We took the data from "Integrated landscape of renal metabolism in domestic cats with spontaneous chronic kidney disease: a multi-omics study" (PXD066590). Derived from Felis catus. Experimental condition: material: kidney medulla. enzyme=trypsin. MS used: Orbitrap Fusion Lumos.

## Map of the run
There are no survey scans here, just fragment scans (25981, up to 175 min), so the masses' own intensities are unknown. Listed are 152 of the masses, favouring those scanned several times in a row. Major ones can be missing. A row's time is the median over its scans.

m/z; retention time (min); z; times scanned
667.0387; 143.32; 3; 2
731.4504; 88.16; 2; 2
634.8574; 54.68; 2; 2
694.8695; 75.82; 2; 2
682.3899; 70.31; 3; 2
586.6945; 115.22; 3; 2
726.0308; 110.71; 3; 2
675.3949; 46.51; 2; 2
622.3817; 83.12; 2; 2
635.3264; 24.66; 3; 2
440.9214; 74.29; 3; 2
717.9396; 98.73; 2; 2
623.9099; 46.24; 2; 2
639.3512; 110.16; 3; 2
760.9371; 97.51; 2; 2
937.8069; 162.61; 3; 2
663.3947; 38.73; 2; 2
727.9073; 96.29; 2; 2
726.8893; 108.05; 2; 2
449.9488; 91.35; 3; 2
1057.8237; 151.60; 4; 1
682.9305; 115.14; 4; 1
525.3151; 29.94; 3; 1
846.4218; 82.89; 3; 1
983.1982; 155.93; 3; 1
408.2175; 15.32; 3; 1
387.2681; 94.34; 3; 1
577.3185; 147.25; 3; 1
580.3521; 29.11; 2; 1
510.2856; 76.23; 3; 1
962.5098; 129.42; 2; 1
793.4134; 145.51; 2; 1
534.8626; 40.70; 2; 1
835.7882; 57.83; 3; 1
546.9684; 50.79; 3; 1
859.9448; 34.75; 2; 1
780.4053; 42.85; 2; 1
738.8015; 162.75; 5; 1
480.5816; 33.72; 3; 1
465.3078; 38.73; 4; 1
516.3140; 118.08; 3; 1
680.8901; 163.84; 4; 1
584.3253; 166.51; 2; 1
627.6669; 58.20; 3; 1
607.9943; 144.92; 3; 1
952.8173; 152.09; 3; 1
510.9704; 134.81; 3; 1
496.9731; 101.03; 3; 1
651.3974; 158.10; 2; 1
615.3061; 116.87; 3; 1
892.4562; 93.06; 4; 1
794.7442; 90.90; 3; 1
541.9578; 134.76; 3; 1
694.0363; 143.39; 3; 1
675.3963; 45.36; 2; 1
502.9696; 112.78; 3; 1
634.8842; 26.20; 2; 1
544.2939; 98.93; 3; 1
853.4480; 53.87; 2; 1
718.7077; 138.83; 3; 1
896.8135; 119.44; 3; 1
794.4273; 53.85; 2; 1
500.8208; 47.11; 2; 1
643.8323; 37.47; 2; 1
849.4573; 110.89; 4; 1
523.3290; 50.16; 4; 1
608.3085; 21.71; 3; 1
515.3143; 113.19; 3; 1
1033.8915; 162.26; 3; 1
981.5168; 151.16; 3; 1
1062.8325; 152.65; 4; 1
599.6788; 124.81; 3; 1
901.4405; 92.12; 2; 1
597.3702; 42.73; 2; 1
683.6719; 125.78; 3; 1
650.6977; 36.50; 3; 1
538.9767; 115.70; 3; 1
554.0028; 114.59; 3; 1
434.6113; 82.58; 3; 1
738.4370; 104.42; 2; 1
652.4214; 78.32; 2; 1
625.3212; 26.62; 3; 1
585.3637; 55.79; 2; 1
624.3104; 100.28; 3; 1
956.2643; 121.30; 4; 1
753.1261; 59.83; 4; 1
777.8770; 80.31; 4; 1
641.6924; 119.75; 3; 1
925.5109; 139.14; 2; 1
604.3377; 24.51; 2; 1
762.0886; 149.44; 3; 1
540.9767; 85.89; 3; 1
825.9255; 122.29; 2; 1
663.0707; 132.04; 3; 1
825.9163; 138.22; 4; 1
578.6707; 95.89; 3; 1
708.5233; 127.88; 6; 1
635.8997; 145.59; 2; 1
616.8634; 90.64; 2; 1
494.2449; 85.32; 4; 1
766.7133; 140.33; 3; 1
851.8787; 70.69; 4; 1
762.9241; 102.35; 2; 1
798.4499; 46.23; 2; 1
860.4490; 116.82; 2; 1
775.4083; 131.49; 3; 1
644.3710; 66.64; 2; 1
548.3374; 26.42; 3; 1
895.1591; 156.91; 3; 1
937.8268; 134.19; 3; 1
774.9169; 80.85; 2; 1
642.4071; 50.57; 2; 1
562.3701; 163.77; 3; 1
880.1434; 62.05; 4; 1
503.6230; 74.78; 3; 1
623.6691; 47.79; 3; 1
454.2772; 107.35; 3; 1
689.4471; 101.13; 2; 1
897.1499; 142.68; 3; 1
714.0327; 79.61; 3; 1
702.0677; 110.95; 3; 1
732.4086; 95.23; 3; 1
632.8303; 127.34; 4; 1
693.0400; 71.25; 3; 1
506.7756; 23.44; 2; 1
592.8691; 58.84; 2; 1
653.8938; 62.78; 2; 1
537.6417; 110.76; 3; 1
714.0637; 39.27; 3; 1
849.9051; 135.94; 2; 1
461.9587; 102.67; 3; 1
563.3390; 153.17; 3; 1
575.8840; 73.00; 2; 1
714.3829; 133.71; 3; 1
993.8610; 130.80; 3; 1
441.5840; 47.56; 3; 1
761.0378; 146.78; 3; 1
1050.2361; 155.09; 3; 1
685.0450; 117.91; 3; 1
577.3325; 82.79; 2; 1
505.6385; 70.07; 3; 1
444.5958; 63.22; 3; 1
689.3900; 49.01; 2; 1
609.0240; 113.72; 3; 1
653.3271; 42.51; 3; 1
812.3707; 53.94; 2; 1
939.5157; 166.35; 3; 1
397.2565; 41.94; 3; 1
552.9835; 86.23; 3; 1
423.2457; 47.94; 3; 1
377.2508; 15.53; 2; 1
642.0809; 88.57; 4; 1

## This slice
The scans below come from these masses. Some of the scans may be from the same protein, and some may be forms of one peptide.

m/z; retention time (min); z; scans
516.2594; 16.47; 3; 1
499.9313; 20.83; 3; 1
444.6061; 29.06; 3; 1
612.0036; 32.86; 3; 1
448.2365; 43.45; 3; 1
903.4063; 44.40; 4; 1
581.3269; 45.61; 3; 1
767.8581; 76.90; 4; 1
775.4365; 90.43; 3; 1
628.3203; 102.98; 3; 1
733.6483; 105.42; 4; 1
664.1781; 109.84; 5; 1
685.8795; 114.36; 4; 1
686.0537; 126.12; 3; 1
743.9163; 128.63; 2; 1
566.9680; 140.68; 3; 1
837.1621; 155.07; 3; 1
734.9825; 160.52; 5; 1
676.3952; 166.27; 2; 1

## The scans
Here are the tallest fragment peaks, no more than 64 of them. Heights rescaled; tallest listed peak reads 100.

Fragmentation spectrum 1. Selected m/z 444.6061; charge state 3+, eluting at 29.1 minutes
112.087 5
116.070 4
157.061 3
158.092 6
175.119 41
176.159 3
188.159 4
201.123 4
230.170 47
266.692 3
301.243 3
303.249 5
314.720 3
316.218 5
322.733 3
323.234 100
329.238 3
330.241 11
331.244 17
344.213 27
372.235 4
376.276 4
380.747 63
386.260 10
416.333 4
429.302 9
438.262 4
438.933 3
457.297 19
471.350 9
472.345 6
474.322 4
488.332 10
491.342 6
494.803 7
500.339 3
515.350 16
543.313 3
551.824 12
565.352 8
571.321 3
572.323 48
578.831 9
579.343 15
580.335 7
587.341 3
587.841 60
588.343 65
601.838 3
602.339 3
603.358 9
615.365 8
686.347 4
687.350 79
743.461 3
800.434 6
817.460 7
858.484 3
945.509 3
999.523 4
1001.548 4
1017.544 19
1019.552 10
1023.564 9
Interpretation: [TMT6plex]-NLN[Deamidated]DLRK[TMT6plex]
Estimated probability: 0.90
Could also be: [TMT6plex]-NLDK[TMT6plex]EVR (prob. 0.05)
The fragments do not clearly separate these candidates.
Assignments under the best match:
mz,ion
112.087,immonium R-NH3
230.170,cleaved tag
266.692,y2++
314.720,y3-NH3++
316.218,a1
323.234,y3++
344.213,b1
372.235,y4-NH3++
376.276,y1
380.747,y4++
429.302,a2
438.262,y5++
438.933,precursor-NH3+++
457.297,b2
494.803,y6++
515.350,y2-NH3
572.323,b3
687.350,b4
743.461,y4-NH3
800.434,b5
858.484,y5-NH3

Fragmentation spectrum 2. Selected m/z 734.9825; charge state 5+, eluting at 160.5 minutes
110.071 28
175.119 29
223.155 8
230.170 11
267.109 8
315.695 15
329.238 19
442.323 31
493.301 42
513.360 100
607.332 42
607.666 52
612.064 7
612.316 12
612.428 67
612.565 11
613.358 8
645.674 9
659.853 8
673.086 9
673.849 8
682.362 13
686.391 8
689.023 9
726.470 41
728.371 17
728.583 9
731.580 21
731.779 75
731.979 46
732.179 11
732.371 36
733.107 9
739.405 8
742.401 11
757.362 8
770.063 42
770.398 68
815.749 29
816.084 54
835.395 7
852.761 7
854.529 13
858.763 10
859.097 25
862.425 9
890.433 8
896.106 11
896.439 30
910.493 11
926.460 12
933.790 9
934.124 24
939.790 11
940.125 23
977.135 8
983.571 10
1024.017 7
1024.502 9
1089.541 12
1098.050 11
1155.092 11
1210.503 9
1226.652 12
Interpretation: [TMT6plex]-VLAVNQENEHLMEDYERLASDLLEWIRR
Estimated probability: 0.99
Could also be: none
Assignments:
mz,ion
110.071,immonium H
175.119,y1
230.170,cleaved tag
267.109,int EH
315.695,y4++
329.238,b1
442.323,b2
493.301,y7++
513.360,b3
607.332,y14+++
607.666,y14+++ iso1
612.428,b4
613.358,y4-NH3
645.674,y15+++
673.849,b10-NH3++
682.362,b10++
686.391,y11++
726.470,b5
731.580,precursor-NH3^5
731.779,precursor-NH3^5 iso1
731.979,precursor-NH3^5 iso2
732.179,precursor-NH3^5 iso3
732.371,y17+++
742.401,y5-NH3
770.063,y18+++
770.398,y18+++ iso1
815.749,y19+++
816.084,y19+++ iso1
854.529,b6
858.763,y20+++
859.097,y20+++ iso1
896.106,b21+++
896.439,b21+++ iso1
910.493,y14++
926.460,b14++
933.790,b22+++
934.124,b22+++ iso1
939.790,y22+++
940.125,y22+++ iso1
983.571,b7
1024.017,y16-NH3++
1089.541,y17-NH3++
1098.050,y17++
1226.652,b9

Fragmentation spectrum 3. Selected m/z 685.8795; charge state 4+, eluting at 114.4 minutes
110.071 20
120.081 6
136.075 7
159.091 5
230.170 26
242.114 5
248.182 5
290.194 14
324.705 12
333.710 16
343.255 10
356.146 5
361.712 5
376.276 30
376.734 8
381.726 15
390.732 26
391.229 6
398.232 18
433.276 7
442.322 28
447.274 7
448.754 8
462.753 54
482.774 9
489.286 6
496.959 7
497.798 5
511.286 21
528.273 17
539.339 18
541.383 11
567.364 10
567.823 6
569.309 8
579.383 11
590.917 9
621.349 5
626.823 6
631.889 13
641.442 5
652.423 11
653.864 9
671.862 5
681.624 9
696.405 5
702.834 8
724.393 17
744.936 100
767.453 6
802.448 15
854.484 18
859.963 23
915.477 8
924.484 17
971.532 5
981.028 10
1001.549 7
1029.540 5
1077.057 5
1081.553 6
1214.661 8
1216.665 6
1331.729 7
Interpretation: [TMT6plex]-LVHSNLEDDPEEIRVEFIK[TMT6plex]
Estimated probability: 0.99
Could also be: none
Assignments:
mz,ion
110.071,immonium H
120.081,immonium F
230.170,cleaved tag
290.194,b3++
324.705,b4-H2O++
333.710,b4++
343.255,b1
356.146,int PEE
376.276,y1
381.726,b5-H2O++
390.732,b5++
442.322,b2
447.274,b6++
496.959,y10+++
567.364,y7++
569.309,b8++
579.383,b3
626.823,b9++
631.889,y8++
681.624,precursor-NH3++++
696.405,y9++
744.936,y10++
802.448,y11++
859.963,y12++
915.477,y13-H2O++
924.484,y13++
981.028,y14++
1029.540,y15-NH3++
1081.553,y16++

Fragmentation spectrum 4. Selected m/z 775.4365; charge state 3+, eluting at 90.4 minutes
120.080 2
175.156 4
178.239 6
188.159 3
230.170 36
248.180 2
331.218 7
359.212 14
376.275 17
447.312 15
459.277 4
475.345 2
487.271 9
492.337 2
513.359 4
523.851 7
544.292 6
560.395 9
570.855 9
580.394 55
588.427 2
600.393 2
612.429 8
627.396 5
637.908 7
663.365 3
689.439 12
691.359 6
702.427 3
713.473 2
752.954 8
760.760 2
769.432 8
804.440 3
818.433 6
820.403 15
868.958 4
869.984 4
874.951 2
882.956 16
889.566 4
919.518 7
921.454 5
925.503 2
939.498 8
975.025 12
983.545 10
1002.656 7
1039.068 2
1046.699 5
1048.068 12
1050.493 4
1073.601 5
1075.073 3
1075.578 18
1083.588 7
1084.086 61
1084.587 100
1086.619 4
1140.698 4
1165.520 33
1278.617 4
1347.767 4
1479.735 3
Interpretation: [TMT6plex]-EQGFETEDIK[TMT6plex]EIAK[TMT6plex]
Estimated probability: 0.99
Could also be: none
Assignments:
mz,ion
120.080,immonium F
230.170,cleaved tag
331.218,a1
359.212,b1
376.275,y1
447.312,y2
459.277,a2
487.271,b2
523.851,y5++
544.292,b3
560.395,y3
580.394,y6++
600.393,int IK[TMT6plex]E
637.908,y7++
663.365,a4
689.439,y4
691.359,b4
702.427,y8++
713.473,int IK[TMT6plex]EI
752.954,y9++
769.432,precursor-H2O+++
818.433,b10++
820.403,b5
882.956,b11++
919.518,y12++
921.454,b6
939.498,b12++
975.025,b13++
983.545,y13++
1046.699,y5
1050.493,b7
1165.520,b8

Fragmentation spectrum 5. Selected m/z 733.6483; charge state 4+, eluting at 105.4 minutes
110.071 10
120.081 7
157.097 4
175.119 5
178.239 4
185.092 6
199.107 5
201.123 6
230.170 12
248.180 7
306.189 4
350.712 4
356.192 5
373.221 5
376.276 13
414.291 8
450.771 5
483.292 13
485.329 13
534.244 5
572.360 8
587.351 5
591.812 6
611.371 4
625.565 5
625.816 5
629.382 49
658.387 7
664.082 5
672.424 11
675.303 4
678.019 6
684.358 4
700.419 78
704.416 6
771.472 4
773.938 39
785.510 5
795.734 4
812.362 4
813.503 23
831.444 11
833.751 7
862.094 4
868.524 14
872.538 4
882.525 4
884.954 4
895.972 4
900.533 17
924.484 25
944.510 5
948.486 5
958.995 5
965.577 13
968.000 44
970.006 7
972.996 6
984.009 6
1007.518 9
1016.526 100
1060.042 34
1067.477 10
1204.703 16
Interpretation: [TMT6plex]-ALASGALSPSGEDGERPAAPPLATLPTR
Estimated probability: 0.99
Could also be: none
Assignments:
mz,ion
157.097,int SP-CO
175.119,y1
185.092,int SP
199.107,int PT
201.123,int LS
230.170,cleaved tag
356.192,y3-NH3
373.221,y3
414.291,b2
483.292,y9++
485.329,b3
572.360,b4
587.351,y5
611.371,b5-H2O
629.382,b5
658.387,y6
672.424,a6
678.019,y20+++
700.419,b6
771.472,y7
773.938,y15++
785.510,a7
813.503,b7
831.444,y16++
868.524,y8
872.538,a8
882.525,b8-H2O
895.972,y17++
900.533,b8
924.484,y18++
948.486,b18++
958.995,y19-H2O++
965.577,y9
968.000,y19++
984.009,b19++
1007.518,y20-H2O++
1016.526,y20++
1060.042,y21++
1204.703,y12

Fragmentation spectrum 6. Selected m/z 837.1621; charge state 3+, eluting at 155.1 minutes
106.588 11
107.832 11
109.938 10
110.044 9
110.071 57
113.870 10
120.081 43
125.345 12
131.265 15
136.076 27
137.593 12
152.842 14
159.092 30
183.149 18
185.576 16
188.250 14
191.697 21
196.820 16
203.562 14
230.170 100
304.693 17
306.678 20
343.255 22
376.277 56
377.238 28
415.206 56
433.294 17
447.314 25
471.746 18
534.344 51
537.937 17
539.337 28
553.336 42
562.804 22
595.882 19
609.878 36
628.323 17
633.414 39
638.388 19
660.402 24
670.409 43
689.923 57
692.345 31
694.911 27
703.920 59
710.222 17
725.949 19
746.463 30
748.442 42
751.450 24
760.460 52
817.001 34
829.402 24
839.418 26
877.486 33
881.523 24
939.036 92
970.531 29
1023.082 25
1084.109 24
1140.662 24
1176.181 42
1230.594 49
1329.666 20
Interpretation: [TMT6plex]-IEFK[TMT6plex]ELTSLLEDVSAK[TMT6plex]
Estimated probability: 0.99
Could also be: none
Assignments:
mz,ion
120.081,immonium F
230.170,cleaved tag
343.255,b1
376.277,y1
447.314,y2
534.344,y3
553.336,b5++
609.878,b6++
633.414,y4
660.402,b7++
694.911,b8-H2O++
703.920,b8++
748.442,y5
751.450,b9-H2O++
760.460,b9++
817.001,b10++
877.486,y6
881.523,b11++
939.036,b12++
1023.082,b14-H2O++
1084.109,y15++

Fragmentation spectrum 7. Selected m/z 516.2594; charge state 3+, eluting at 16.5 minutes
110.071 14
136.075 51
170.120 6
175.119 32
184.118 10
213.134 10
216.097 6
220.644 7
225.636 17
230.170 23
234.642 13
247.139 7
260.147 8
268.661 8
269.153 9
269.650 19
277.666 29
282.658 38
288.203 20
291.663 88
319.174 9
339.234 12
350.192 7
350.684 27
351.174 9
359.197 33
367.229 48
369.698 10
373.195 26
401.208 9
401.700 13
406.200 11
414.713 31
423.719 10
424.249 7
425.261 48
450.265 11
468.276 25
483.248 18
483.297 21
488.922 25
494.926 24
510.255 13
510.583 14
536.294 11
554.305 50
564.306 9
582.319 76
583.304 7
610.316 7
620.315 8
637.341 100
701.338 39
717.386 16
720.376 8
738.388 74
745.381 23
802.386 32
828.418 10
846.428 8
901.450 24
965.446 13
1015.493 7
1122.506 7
Interpretation: [TMT6plex]-HTNYTM[Oxidation]EHIR
Estimated probability: 0.99
Could also be: none
Assignments:
mz,ion
110.071,immonium H
136.075,immonium Y
175.119,y1
184.118,b1++
213.134,y3++
216.097,int TN
225.636,b2-H2O++
230.170,cleaved tag
234.642,b2++
282.658,b3-H2O++
288.203,y2
291.663,b3++
319.174,y5-CH4SO++
339.234,a1
351.174,y5++
367.229,b1
369.698,y6-CH4SO++
373.195,b4++
401.700,y6++
414.713,b5-H2O++
423.719,b5++
425.261,y3
450.265,b2-H2O
468.276,b2
494.926,precursor-CH4SO+++
510.255,precursor-H2O+++
510.583,precursor-NH3+++
536.294,y4-H2O
554.305,y4
564.306,b3-H2O
582.319,b3
637.341,y5-CH4SO
701.338,y5
717.386,a4
738.388,y6-CH4SO
745.381,b4
802.386,y6
828.418,b5-H2O
846.428,b5
901.450,y7-CH4SO
965.446,y7
1015.493,y8-CH4SO
1122.506,b7

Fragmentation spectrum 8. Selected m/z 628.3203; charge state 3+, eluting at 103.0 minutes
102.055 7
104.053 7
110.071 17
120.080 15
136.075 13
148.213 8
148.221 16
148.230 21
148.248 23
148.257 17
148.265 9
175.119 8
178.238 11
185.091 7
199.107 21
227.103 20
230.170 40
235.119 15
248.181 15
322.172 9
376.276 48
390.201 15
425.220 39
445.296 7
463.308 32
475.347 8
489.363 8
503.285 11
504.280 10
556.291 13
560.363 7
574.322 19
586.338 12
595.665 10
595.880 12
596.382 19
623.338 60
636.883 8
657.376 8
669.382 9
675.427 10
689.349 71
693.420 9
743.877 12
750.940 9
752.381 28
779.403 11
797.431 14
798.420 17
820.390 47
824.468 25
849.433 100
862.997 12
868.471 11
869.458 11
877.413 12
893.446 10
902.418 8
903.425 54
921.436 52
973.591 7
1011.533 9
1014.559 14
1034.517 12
Interpretation: [TMT6plex]-C[Carbamidomethyl]LADMTLPEC[Carbamidomethyl]SK[TMT6plex]
Estimated probability: 0.99
Could also be: none
Assignments:
mz,ion
102.055,immonium E
104.053,immonium M
199.107,int PE-CO
227.103,int PE
230.170,cleaved tag
376.276,y1
390.201,b1
425.220,y5++
445.296,y2-H2O
463.308,y2
503.285,b2
574.322,b3
623.338,y3
689.349,b4
752.381,y4
820.390,b5
849.433,y5
893.446,a6
903.425,b6-H2O
921.436,b6
1034.517,b7

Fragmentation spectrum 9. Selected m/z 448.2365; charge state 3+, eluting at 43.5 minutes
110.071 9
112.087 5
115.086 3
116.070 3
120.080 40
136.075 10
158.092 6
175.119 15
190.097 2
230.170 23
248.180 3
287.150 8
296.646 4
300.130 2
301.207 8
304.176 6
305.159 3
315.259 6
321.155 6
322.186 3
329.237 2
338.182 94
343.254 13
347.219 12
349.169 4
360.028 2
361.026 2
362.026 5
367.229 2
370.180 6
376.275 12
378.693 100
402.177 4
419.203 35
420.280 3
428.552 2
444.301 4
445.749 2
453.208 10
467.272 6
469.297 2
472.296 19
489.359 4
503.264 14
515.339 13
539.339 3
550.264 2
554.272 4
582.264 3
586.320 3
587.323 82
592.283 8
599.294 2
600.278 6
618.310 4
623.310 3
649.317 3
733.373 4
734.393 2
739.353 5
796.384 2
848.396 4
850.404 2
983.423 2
Interpretation: [TMT6plex]-LEDFRDYR
Estimated probability: 0.99
Could also be: none
Assignments:
mz,ion
112.087,immonium R-NH3
120.080,immonium F
136.075,immonium Y
158.092,y1-NH3
175.119,y1
230.170,cleaved tag
296.646,y4-NH3++
304.176,int FR
305.159,y4++
315.259,a1
321.155,y2-NH3
338.182,y2
343.254,b1
370.180,y5-NH3++
378.693,y5++
419.203,int DFR
444.301,a2
445.749,b5++
453.208,y3
472.296,b2
503.264,b6++
582.264,int FRDY
587.323,b3
592.283,y4-NH3
734.393,b4
739.353,y5-NH3
983.423,y7-NH3

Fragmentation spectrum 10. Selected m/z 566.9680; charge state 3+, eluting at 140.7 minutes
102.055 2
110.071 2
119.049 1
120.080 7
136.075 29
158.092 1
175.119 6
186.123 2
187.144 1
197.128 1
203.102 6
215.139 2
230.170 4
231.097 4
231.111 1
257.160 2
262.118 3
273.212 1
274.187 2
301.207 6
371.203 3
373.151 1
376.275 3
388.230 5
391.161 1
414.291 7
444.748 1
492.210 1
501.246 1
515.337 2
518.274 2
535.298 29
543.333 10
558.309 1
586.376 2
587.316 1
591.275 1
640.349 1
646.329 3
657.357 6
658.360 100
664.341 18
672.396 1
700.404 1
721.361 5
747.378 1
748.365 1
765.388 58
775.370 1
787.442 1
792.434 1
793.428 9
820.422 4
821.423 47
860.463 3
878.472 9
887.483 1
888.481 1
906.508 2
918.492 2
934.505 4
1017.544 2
Interpretation: [TMT6plex]-ALEDYITEFNVR
Estimated probability: 0.99
Could also be: none
Assignments:
mz,ion
102.055,immonium E
120.080,immonium F
136.075,immonium Y
158.092,y1-NH3
175.119,y1
187.144,int IT-CO
197.128,int IT-H2O
203.102,int TE-CO
215.139,int IT
230.170,cleaved tag
231.097,int TE
257.160,y2-NH3
262.118,int FN
273.212,a1
274.187,y2
301.207,b1
371.203,y3-NH3
373.151,int EFN-H2O
388.230,y3
391.161,int EFN
414.291,b2
492.210,int TEFN
515.337,a3
518.274,y4-NH3
535.298,y4
543.333,b3
640.349,b4-H2O
646.329,y5-H2O
658.360,b4
664.341,y5
747.378,y6-H2O
748.365,y6-NH3
765.388,y6
793.428,a5
821.423,b5
860.463,y7-H2O
878.472,y7
906.508,a6
934.505,b6
1017.544,b7-H2O

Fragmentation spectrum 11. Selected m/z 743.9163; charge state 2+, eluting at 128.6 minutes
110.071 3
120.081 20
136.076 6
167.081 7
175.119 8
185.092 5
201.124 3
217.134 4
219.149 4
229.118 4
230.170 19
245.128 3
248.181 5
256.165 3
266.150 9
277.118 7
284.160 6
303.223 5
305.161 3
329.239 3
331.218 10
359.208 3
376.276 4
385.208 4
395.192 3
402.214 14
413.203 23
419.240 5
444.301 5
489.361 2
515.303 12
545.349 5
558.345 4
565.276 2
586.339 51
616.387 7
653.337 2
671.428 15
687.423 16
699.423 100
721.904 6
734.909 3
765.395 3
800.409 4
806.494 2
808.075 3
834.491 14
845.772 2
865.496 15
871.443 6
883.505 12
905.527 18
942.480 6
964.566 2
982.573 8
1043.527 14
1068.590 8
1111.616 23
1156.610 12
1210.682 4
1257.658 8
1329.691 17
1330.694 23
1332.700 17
Interpretation: [TMT6plex]-TITAAFAYPFR
Estimated probability: 0.99
Could also be: none
Assignments:
mz,ion
120.081,immonium F
136.076,immonium Y
175.119,y1
230.170,cleaved tag
303.223,a1
305.161,y2-NH3
331.218,b1
402.214,y3-NH3
419.240,y3
444.301,b2
545.349,b3
565.276,y4-NH3
616.387,b4
653.337,y5
687.423,b5
734.909,precursor-H2O++
800.409,y6
806.494,a6
834.491,b6
871.443,y7
905.527,b7
942.480,y8
1043.527,y9
1068.590,b8
1156.610,y10

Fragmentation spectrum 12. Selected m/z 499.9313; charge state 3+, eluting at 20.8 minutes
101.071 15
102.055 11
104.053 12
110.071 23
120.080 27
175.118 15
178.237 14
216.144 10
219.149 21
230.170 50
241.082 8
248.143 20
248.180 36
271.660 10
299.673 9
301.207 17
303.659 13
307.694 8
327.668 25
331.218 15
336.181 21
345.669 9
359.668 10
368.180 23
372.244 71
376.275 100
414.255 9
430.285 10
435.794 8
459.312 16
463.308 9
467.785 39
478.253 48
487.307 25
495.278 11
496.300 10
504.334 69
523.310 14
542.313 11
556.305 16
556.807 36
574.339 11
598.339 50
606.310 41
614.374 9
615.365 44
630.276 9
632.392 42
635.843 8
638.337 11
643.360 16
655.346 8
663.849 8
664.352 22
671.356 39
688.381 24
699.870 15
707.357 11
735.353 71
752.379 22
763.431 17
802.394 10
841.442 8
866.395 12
Interpretation: [TMT6plex]-TM[Oxidation]QEMQQK[TMT6plex]
Estimated probability: 0.99
Could also be: none
Assignments:
mz,ion
101.071,immonium Q
102.055,immonium E
104.053,immonium M
230.170,cleaved tag
331.218,b1
376.275,y1
414.255,b2-CH4SO
478.253,b2
487.307,y2-NH3
504.334,y2
542.313,b3-CH4SO
606.310,b3
615.365,y3-NH3
632.392,y3
671.356,b4-CH4SO
707.357,a4
735.353,b4
763.431,y4
802.394,b5-CH4SO
866.395,b5

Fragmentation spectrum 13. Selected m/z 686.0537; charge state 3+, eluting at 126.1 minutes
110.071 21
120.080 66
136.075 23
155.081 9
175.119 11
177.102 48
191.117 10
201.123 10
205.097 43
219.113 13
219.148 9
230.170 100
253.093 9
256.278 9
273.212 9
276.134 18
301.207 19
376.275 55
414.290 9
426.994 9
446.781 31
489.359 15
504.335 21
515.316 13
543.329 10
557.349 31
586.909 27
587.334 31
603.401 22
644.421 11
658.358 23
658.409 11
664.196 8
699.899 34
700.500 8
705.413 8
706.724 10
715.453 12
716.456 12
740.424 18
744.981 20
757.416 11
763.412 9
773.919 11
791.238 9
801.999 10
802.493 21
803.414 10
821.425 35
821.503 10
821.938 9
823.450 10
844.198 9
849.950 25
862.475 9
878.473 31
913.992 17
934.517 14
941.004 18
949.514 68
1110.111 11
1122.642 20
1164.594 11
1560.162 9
Against scan 10, the neutral mass is about 357.26 Da heavier. Shared peaks include that scan's b1, b2, b3, b4, b5 and b6. Shifted by that mass: scan 10's y6 to 1122.642 (y7 here).
Interpretation: [TMT6plex]-ALEDYITEFNVRK[TMT6plex]
Estimated probability: 0.99
Could also be: none
Assignments:
mz,ion
120.080,immonium F
136.075,immonium Y
230.170,cleaved tag
273.212,a1
301.207,b1
376.275,y1
414.290,b2
446.781,y5++
543.329,b3
658.358,b4
699.899,y9++
757.416,y10++
803.414,b5-H2O
821.425,b5
821.938,y11++
878.473,y12++
934.517,b6
1122.642,y7
1164.594,b8

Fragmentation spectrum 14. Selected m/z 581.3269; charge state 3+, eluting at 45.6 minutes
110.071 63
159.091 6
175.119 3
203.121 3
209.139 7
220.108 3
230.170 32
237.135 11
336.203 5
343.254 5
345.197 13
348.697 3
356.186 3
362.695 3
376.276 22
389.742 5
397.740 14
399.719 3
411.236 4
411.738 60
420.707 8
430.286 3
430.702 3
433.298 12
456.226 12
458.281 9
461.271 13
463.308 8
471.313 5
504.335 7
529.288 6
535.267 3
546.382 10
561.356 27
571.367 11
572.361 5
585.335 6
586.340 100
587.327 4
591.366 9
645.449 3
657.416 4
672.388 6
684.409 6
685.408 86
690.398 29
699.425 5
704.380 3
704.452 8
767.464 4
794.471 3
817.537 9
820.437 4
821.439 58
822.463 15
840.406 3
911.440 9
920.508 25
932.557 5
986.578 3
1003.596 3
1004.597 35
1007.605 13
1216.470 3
Interpretation: [TMT6plex]-LQDVHVMEGQK[TMT6plex]
Estimated probability: 0.99
Could also be: none
Assignments:
mz,ion
110.071,immonium H
209.139,int VH-CO
230.170,cleaved tag
237.135,int VH
336.203,int VHV
343.254,b1
376.276,y1
411.738,b5++
461.271,b6++
471.313,b2
504.335,y2
529.288,y7++
561.356,y3
586.340,b3
657.416,a4
672.388,y4-H2O
685.408,b4
690.398,y4
794.471,a5
821.439,y5
822.463,b5
920.508,y6

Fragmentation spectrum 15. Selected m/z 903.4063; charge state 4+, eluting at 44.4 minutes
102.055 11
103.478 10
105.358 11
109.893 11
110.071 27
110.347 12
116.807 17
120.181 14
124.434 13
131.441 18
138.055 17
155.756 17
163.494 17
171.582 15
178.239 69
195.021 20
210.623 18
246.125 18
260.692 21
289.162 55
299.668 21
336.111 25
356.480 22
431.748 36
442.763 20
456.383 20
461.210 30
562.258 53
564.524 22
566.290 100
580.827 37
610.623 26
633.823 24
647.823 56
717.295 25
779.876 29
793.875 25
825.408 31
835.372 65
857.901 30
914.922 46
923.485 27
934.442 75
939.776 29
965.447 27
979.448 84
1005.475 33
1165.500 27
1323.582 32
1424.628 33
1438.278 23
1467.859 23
Interpretation: [TMT6plex]-AAEAHVDAHYYEQNEQTTGTC[Carbamidomethyl]AVC[Carbamidomethyl]ITGDNR
Estimated probability: 0.99
Could also be: none
Assignments:
mz,ion
102.055,immonium E
110.071,immonium H
289.162,y2
461.210,y4
562.258,y5
566.290,b9++
647.823,b10++
793.875,b12++
835.372,y7
857.901,b13++
914.922,b14++
923.485,b7
934.442,y8
979.448,b15++
1005.475,y9
1165.500,y10
1323.582,y12
1424.628,y13

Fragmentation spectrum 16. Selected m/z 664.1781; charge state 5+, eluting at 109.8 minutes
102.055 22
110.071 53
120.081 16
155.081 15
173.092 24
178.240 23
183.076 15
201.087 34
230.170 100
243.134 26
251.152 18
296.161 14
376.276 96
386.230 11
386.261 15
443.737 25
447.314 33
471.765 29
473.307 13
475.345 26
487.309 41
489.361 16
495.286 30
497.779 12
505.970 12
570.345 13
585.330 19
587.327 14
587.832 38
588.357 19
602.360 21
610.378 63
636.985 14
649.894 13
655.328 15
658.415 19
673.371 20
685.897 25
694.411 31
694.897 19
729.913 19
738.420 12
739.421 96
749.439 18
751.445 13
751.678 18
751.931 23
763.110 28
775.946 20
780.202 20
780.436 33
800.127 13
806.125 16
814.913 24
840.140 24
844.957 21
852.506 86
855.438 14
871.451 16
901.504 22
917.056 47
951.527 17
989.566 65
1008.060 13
Interpretation: EALEK[TMT6plex]TEK[TMT6plex]QLETIDQLHLEYAK[TMT6plex]
Estimated probability: 0.99
Could also be: none
Assignments:
mz,ion
102.055,a1
110.071,immonium H
173.092,a2
183.076,b2-H2O
201.087,b2
230.170,cleaved tag
243.134,int LE
251.152,int LH
296.161,b3-H2O
376.276,y1
447.314,y2
487.309,int EK[TMT6plex]
495.286,y6++
505.970,b9+++
570.345,int EK[TMT6plex]T-H2O
588.357,int EK[TMT6plex]T
610.378,y3
673.371,y9++
685.897,b8-NH3++
694.411,b8++
729.913,y10++
739.421,y4
749.439,b9-H2O++
763.110,y15+++
780.436,y11++
806.125,y16+++
844.957,y12++
852.506,y5
989.566,y6

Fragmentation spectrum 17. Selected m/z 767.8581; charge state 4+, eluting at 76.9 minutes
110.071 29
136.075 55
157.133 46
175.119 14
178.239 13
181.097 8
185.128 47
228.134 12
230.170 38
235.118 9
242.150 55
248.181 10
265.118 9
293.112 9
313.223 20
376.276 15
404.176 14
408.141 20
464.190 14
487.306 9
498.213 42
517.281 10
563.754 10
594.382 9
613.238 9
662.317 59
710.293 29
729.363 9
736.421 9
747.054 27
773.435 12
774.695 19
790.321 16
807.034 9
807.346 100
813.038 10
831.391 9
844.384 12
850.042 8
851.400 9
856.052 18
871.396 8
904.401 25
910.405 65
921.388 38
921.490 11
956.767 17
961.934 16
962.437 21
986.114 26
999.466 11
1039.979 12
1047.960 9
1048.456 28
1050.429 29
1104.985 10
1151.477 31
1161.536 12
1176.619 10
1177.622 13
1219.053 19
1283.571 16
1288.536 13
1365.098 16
Interpretation: IAGVYEDLLK[TMT6plex]EC[Carbamidomethyl]C[Carbamidomethyl]HTENPPDC[Carbamidomethyl]YR
Estimated probability: 0.99
Could also be: none
Assignments:
mz,ion
110.071,immonium H
136.075,immonium Y
157.133,a2
175.119,y1
185.128,b2
228.134,int AGV
230.170,cleaved tag
242.150,b3
265.118,int YE-CO
293.112,int YE
404.176,y6++
408.141,int YED
487.306,int K[TMT6plex]E
498.213,y3
613.238,y4
710.293,y5
790.321,y6-NH3
807.346,y6
921.388,y7
1047.960,y14++
1050.429,y8
1151.477,y9
1288.536,y10

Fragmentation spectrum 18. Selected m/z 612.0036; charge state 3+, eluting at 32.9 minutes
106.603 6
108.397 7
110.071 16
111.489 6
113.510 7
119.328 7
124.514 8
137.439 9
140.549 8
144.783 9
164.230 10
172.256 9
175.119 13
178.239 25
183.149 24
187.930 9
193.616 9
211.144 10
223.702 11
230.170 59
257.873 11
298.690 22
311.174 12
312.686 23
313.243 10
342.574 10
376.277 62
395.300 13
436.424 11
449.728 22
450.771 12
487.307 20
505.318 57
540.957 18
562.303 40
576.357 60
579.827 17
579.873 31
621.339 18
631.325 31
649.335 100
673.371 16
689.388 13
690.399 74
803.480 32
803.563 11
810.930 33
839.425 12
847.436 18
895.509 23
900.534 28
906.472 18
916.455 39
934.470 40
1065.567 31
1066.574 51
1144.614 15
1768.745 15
Interpretation: [TMT6plex]-SSTGSPTSPLNAEK[TMT6plex]
Estimated probability: 0.99
Could also be: none
Assignments:
mz,ion
183.149,int PL-CO
211.144,int PL
230.170,cleaved tag
376.277,y1
450.771,y6++
487.307,y2-H2O
505.318,y2
562.303,b4
576.357,y3
621.339,a5
631.325,b5-H2O
649.335,b5
673.371,y4-NH3
690.399,y4
803.480,y5
847.436,b7
900.534,y6
906.472,a8
916.455,b8-H2O
934.470,b8
1144.614,b10

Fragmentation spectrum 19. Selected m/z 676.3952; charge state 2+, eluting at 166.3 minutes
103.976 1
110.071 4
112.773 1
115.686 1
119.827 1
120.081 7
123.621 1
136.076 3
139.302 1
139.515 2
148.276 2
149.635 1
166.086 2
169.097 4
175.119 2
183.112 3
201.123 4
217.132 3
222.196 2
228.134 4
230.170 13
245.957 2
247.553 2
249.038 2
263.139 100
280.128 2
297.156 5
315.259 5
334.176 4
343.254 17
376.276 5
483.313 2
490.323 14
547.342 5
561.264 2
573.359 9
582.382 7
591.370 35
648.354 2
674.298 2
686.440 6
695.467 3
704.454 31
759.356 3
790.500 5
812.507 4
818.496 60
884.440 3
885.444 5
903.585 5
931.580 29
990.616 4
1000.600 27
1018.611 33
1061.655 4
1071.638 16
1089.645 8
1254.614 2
Interpretation: [TMT6plex]-IFTLNLSAPF
Estimated probability: 0.99
Could also be: none
Assignments:
mz,ion
120.081,immonium F
166.086,y1
169.097,int AP
183.112,int LS-H2O
201.123,int LS
228.134,int LN
230.170,cleaved tag
263.139,y2
315.259,a1
334.176,y3
343.254,b1
490.323,b2
573.359,b3-H2O
591.370,b3
686.440,b4-H2O
704.454,b4
790.500,a5
818.496,b5
903.585,a6
931.580,b6
990.616,a7
1000.600,b7-H2O
1018.611,b7
1061.655,a8
1071.638,b8-H2O
1089.645,b8

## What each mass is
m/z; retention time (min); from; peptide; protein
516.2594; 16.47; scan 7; [TMT6plex]-HTNYTM[Oxidation]EHIR; ACTN4
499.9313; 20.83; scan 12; [TMT6plex]-TM[Oxidation]QEMQQK[TMT6plex]; ACTN4
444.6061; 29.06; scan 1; [TMT6plex]-NLN[Deamidated]DLRK[TMT6plex]; MIA2
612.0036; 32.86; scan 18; [TMT6plex]-SSTGSPTSPLNAEK[TMT6plex]; MYLK
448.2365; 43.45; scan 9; [TMT6plex]-LEDFRDYR; ACTN4
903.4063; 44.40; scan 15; [TMT6plex]-AAEAHVDAHYYEQNEQTTGTC[Carbamidomethyl]AVC[Carbamidomethyl]ITGDNR; ADK
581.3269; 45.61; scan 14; [TMT6plex]-LQDVHVMEGQK[TMT6plex]; MYLK
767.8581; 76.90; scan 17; IAGVYEDLLK[TMT6plex]EC[Carbamidomethyl]C[Carbamidomethyl]HTENPPDC[Carbamidomethyl]YR; AFM
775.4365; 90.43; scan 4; [TMT6plex]-EQGFETEDIK[TMT6plex]EIAK[TMT6plex]; ADK
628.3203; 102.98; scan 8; [TMT6plex]-C[Carbamidomethyl]LADMTLPEC[Carbamidomethyl]SK[TMT6plex]; AFM
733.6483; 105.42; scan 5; [TMT6plex]-ALASGALSPSGEDGERPAAPPLATLPTR; MYLK
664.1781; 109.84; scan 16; EALEK[TMT6plex]TEK[TMT6plex]QLETIDQLHLEYAK[TMT6plex]; ACTN4
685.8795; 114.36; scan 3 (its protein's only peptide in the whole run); [TMT6plex]-LVHSNLEDDPEEIRVEFIK[TMT6plex]; IFT22 (rests on one peptide)
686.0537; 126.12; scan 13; [TMT6plex]-ALEDYITEFNVRK[TMT6plex]; Complement component C9 (A0ABI8A5A3)
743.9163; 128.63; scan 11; [TMT6plex]-TITAAFAYPFR; SYPL1
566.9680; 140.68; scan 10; [TMT6plex]-ALEDYITEFNVR; Complement component C9 (A0ABI8A5A3)
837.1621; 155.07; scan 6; [TMT6plex]-IEFK[TMT6plex]ELTSLLEDVSAK[TMT6plex]; AFM
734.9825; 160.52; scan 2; [TMT6plex]-VLAVNQENEHLMEDYERLASDLLEWIRR; ACTN4
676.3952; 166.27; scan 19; [TMT6plex]-IFTLNLSAPF; ADK

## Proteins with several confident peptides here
- Scans 2, 7, 9, 12 and 16: 5 peptides of Actinin alpha 4 (ACTN4, A0ABI8AA22). These scans cover residues 397-424, 437-452, 627-648 and 837-846 of its 1078 residues.
- Scans 4, 15 and 19: 3 peptides of Adenosine kinase (ADK, A0ABI8A0N5). These scans cover residues 145-174, 234-243 and 275-288 of its 387 residues.
- Scans 5, 14 and 18: 3 peptides of Myosin light chain kinase, smooth muscle (MYLK, A0ABI7XTJ0). These scans cover residues 369-396, 1235-1245 and 1903-1916 of its 2047 residues.
- Scans 6, 8 and 17: 3 peptides of Albumin domain-containing protein (AFM, A0ABI7XHI1). These scans cover residues 77-88, 250-265 and 373-395 of its 601 residues.
- Scans 10 and 13: 2 peptides of Complement component C9 (C9, A0ABI8A5A3). These scans cover residues 502-514 of its 562 residues.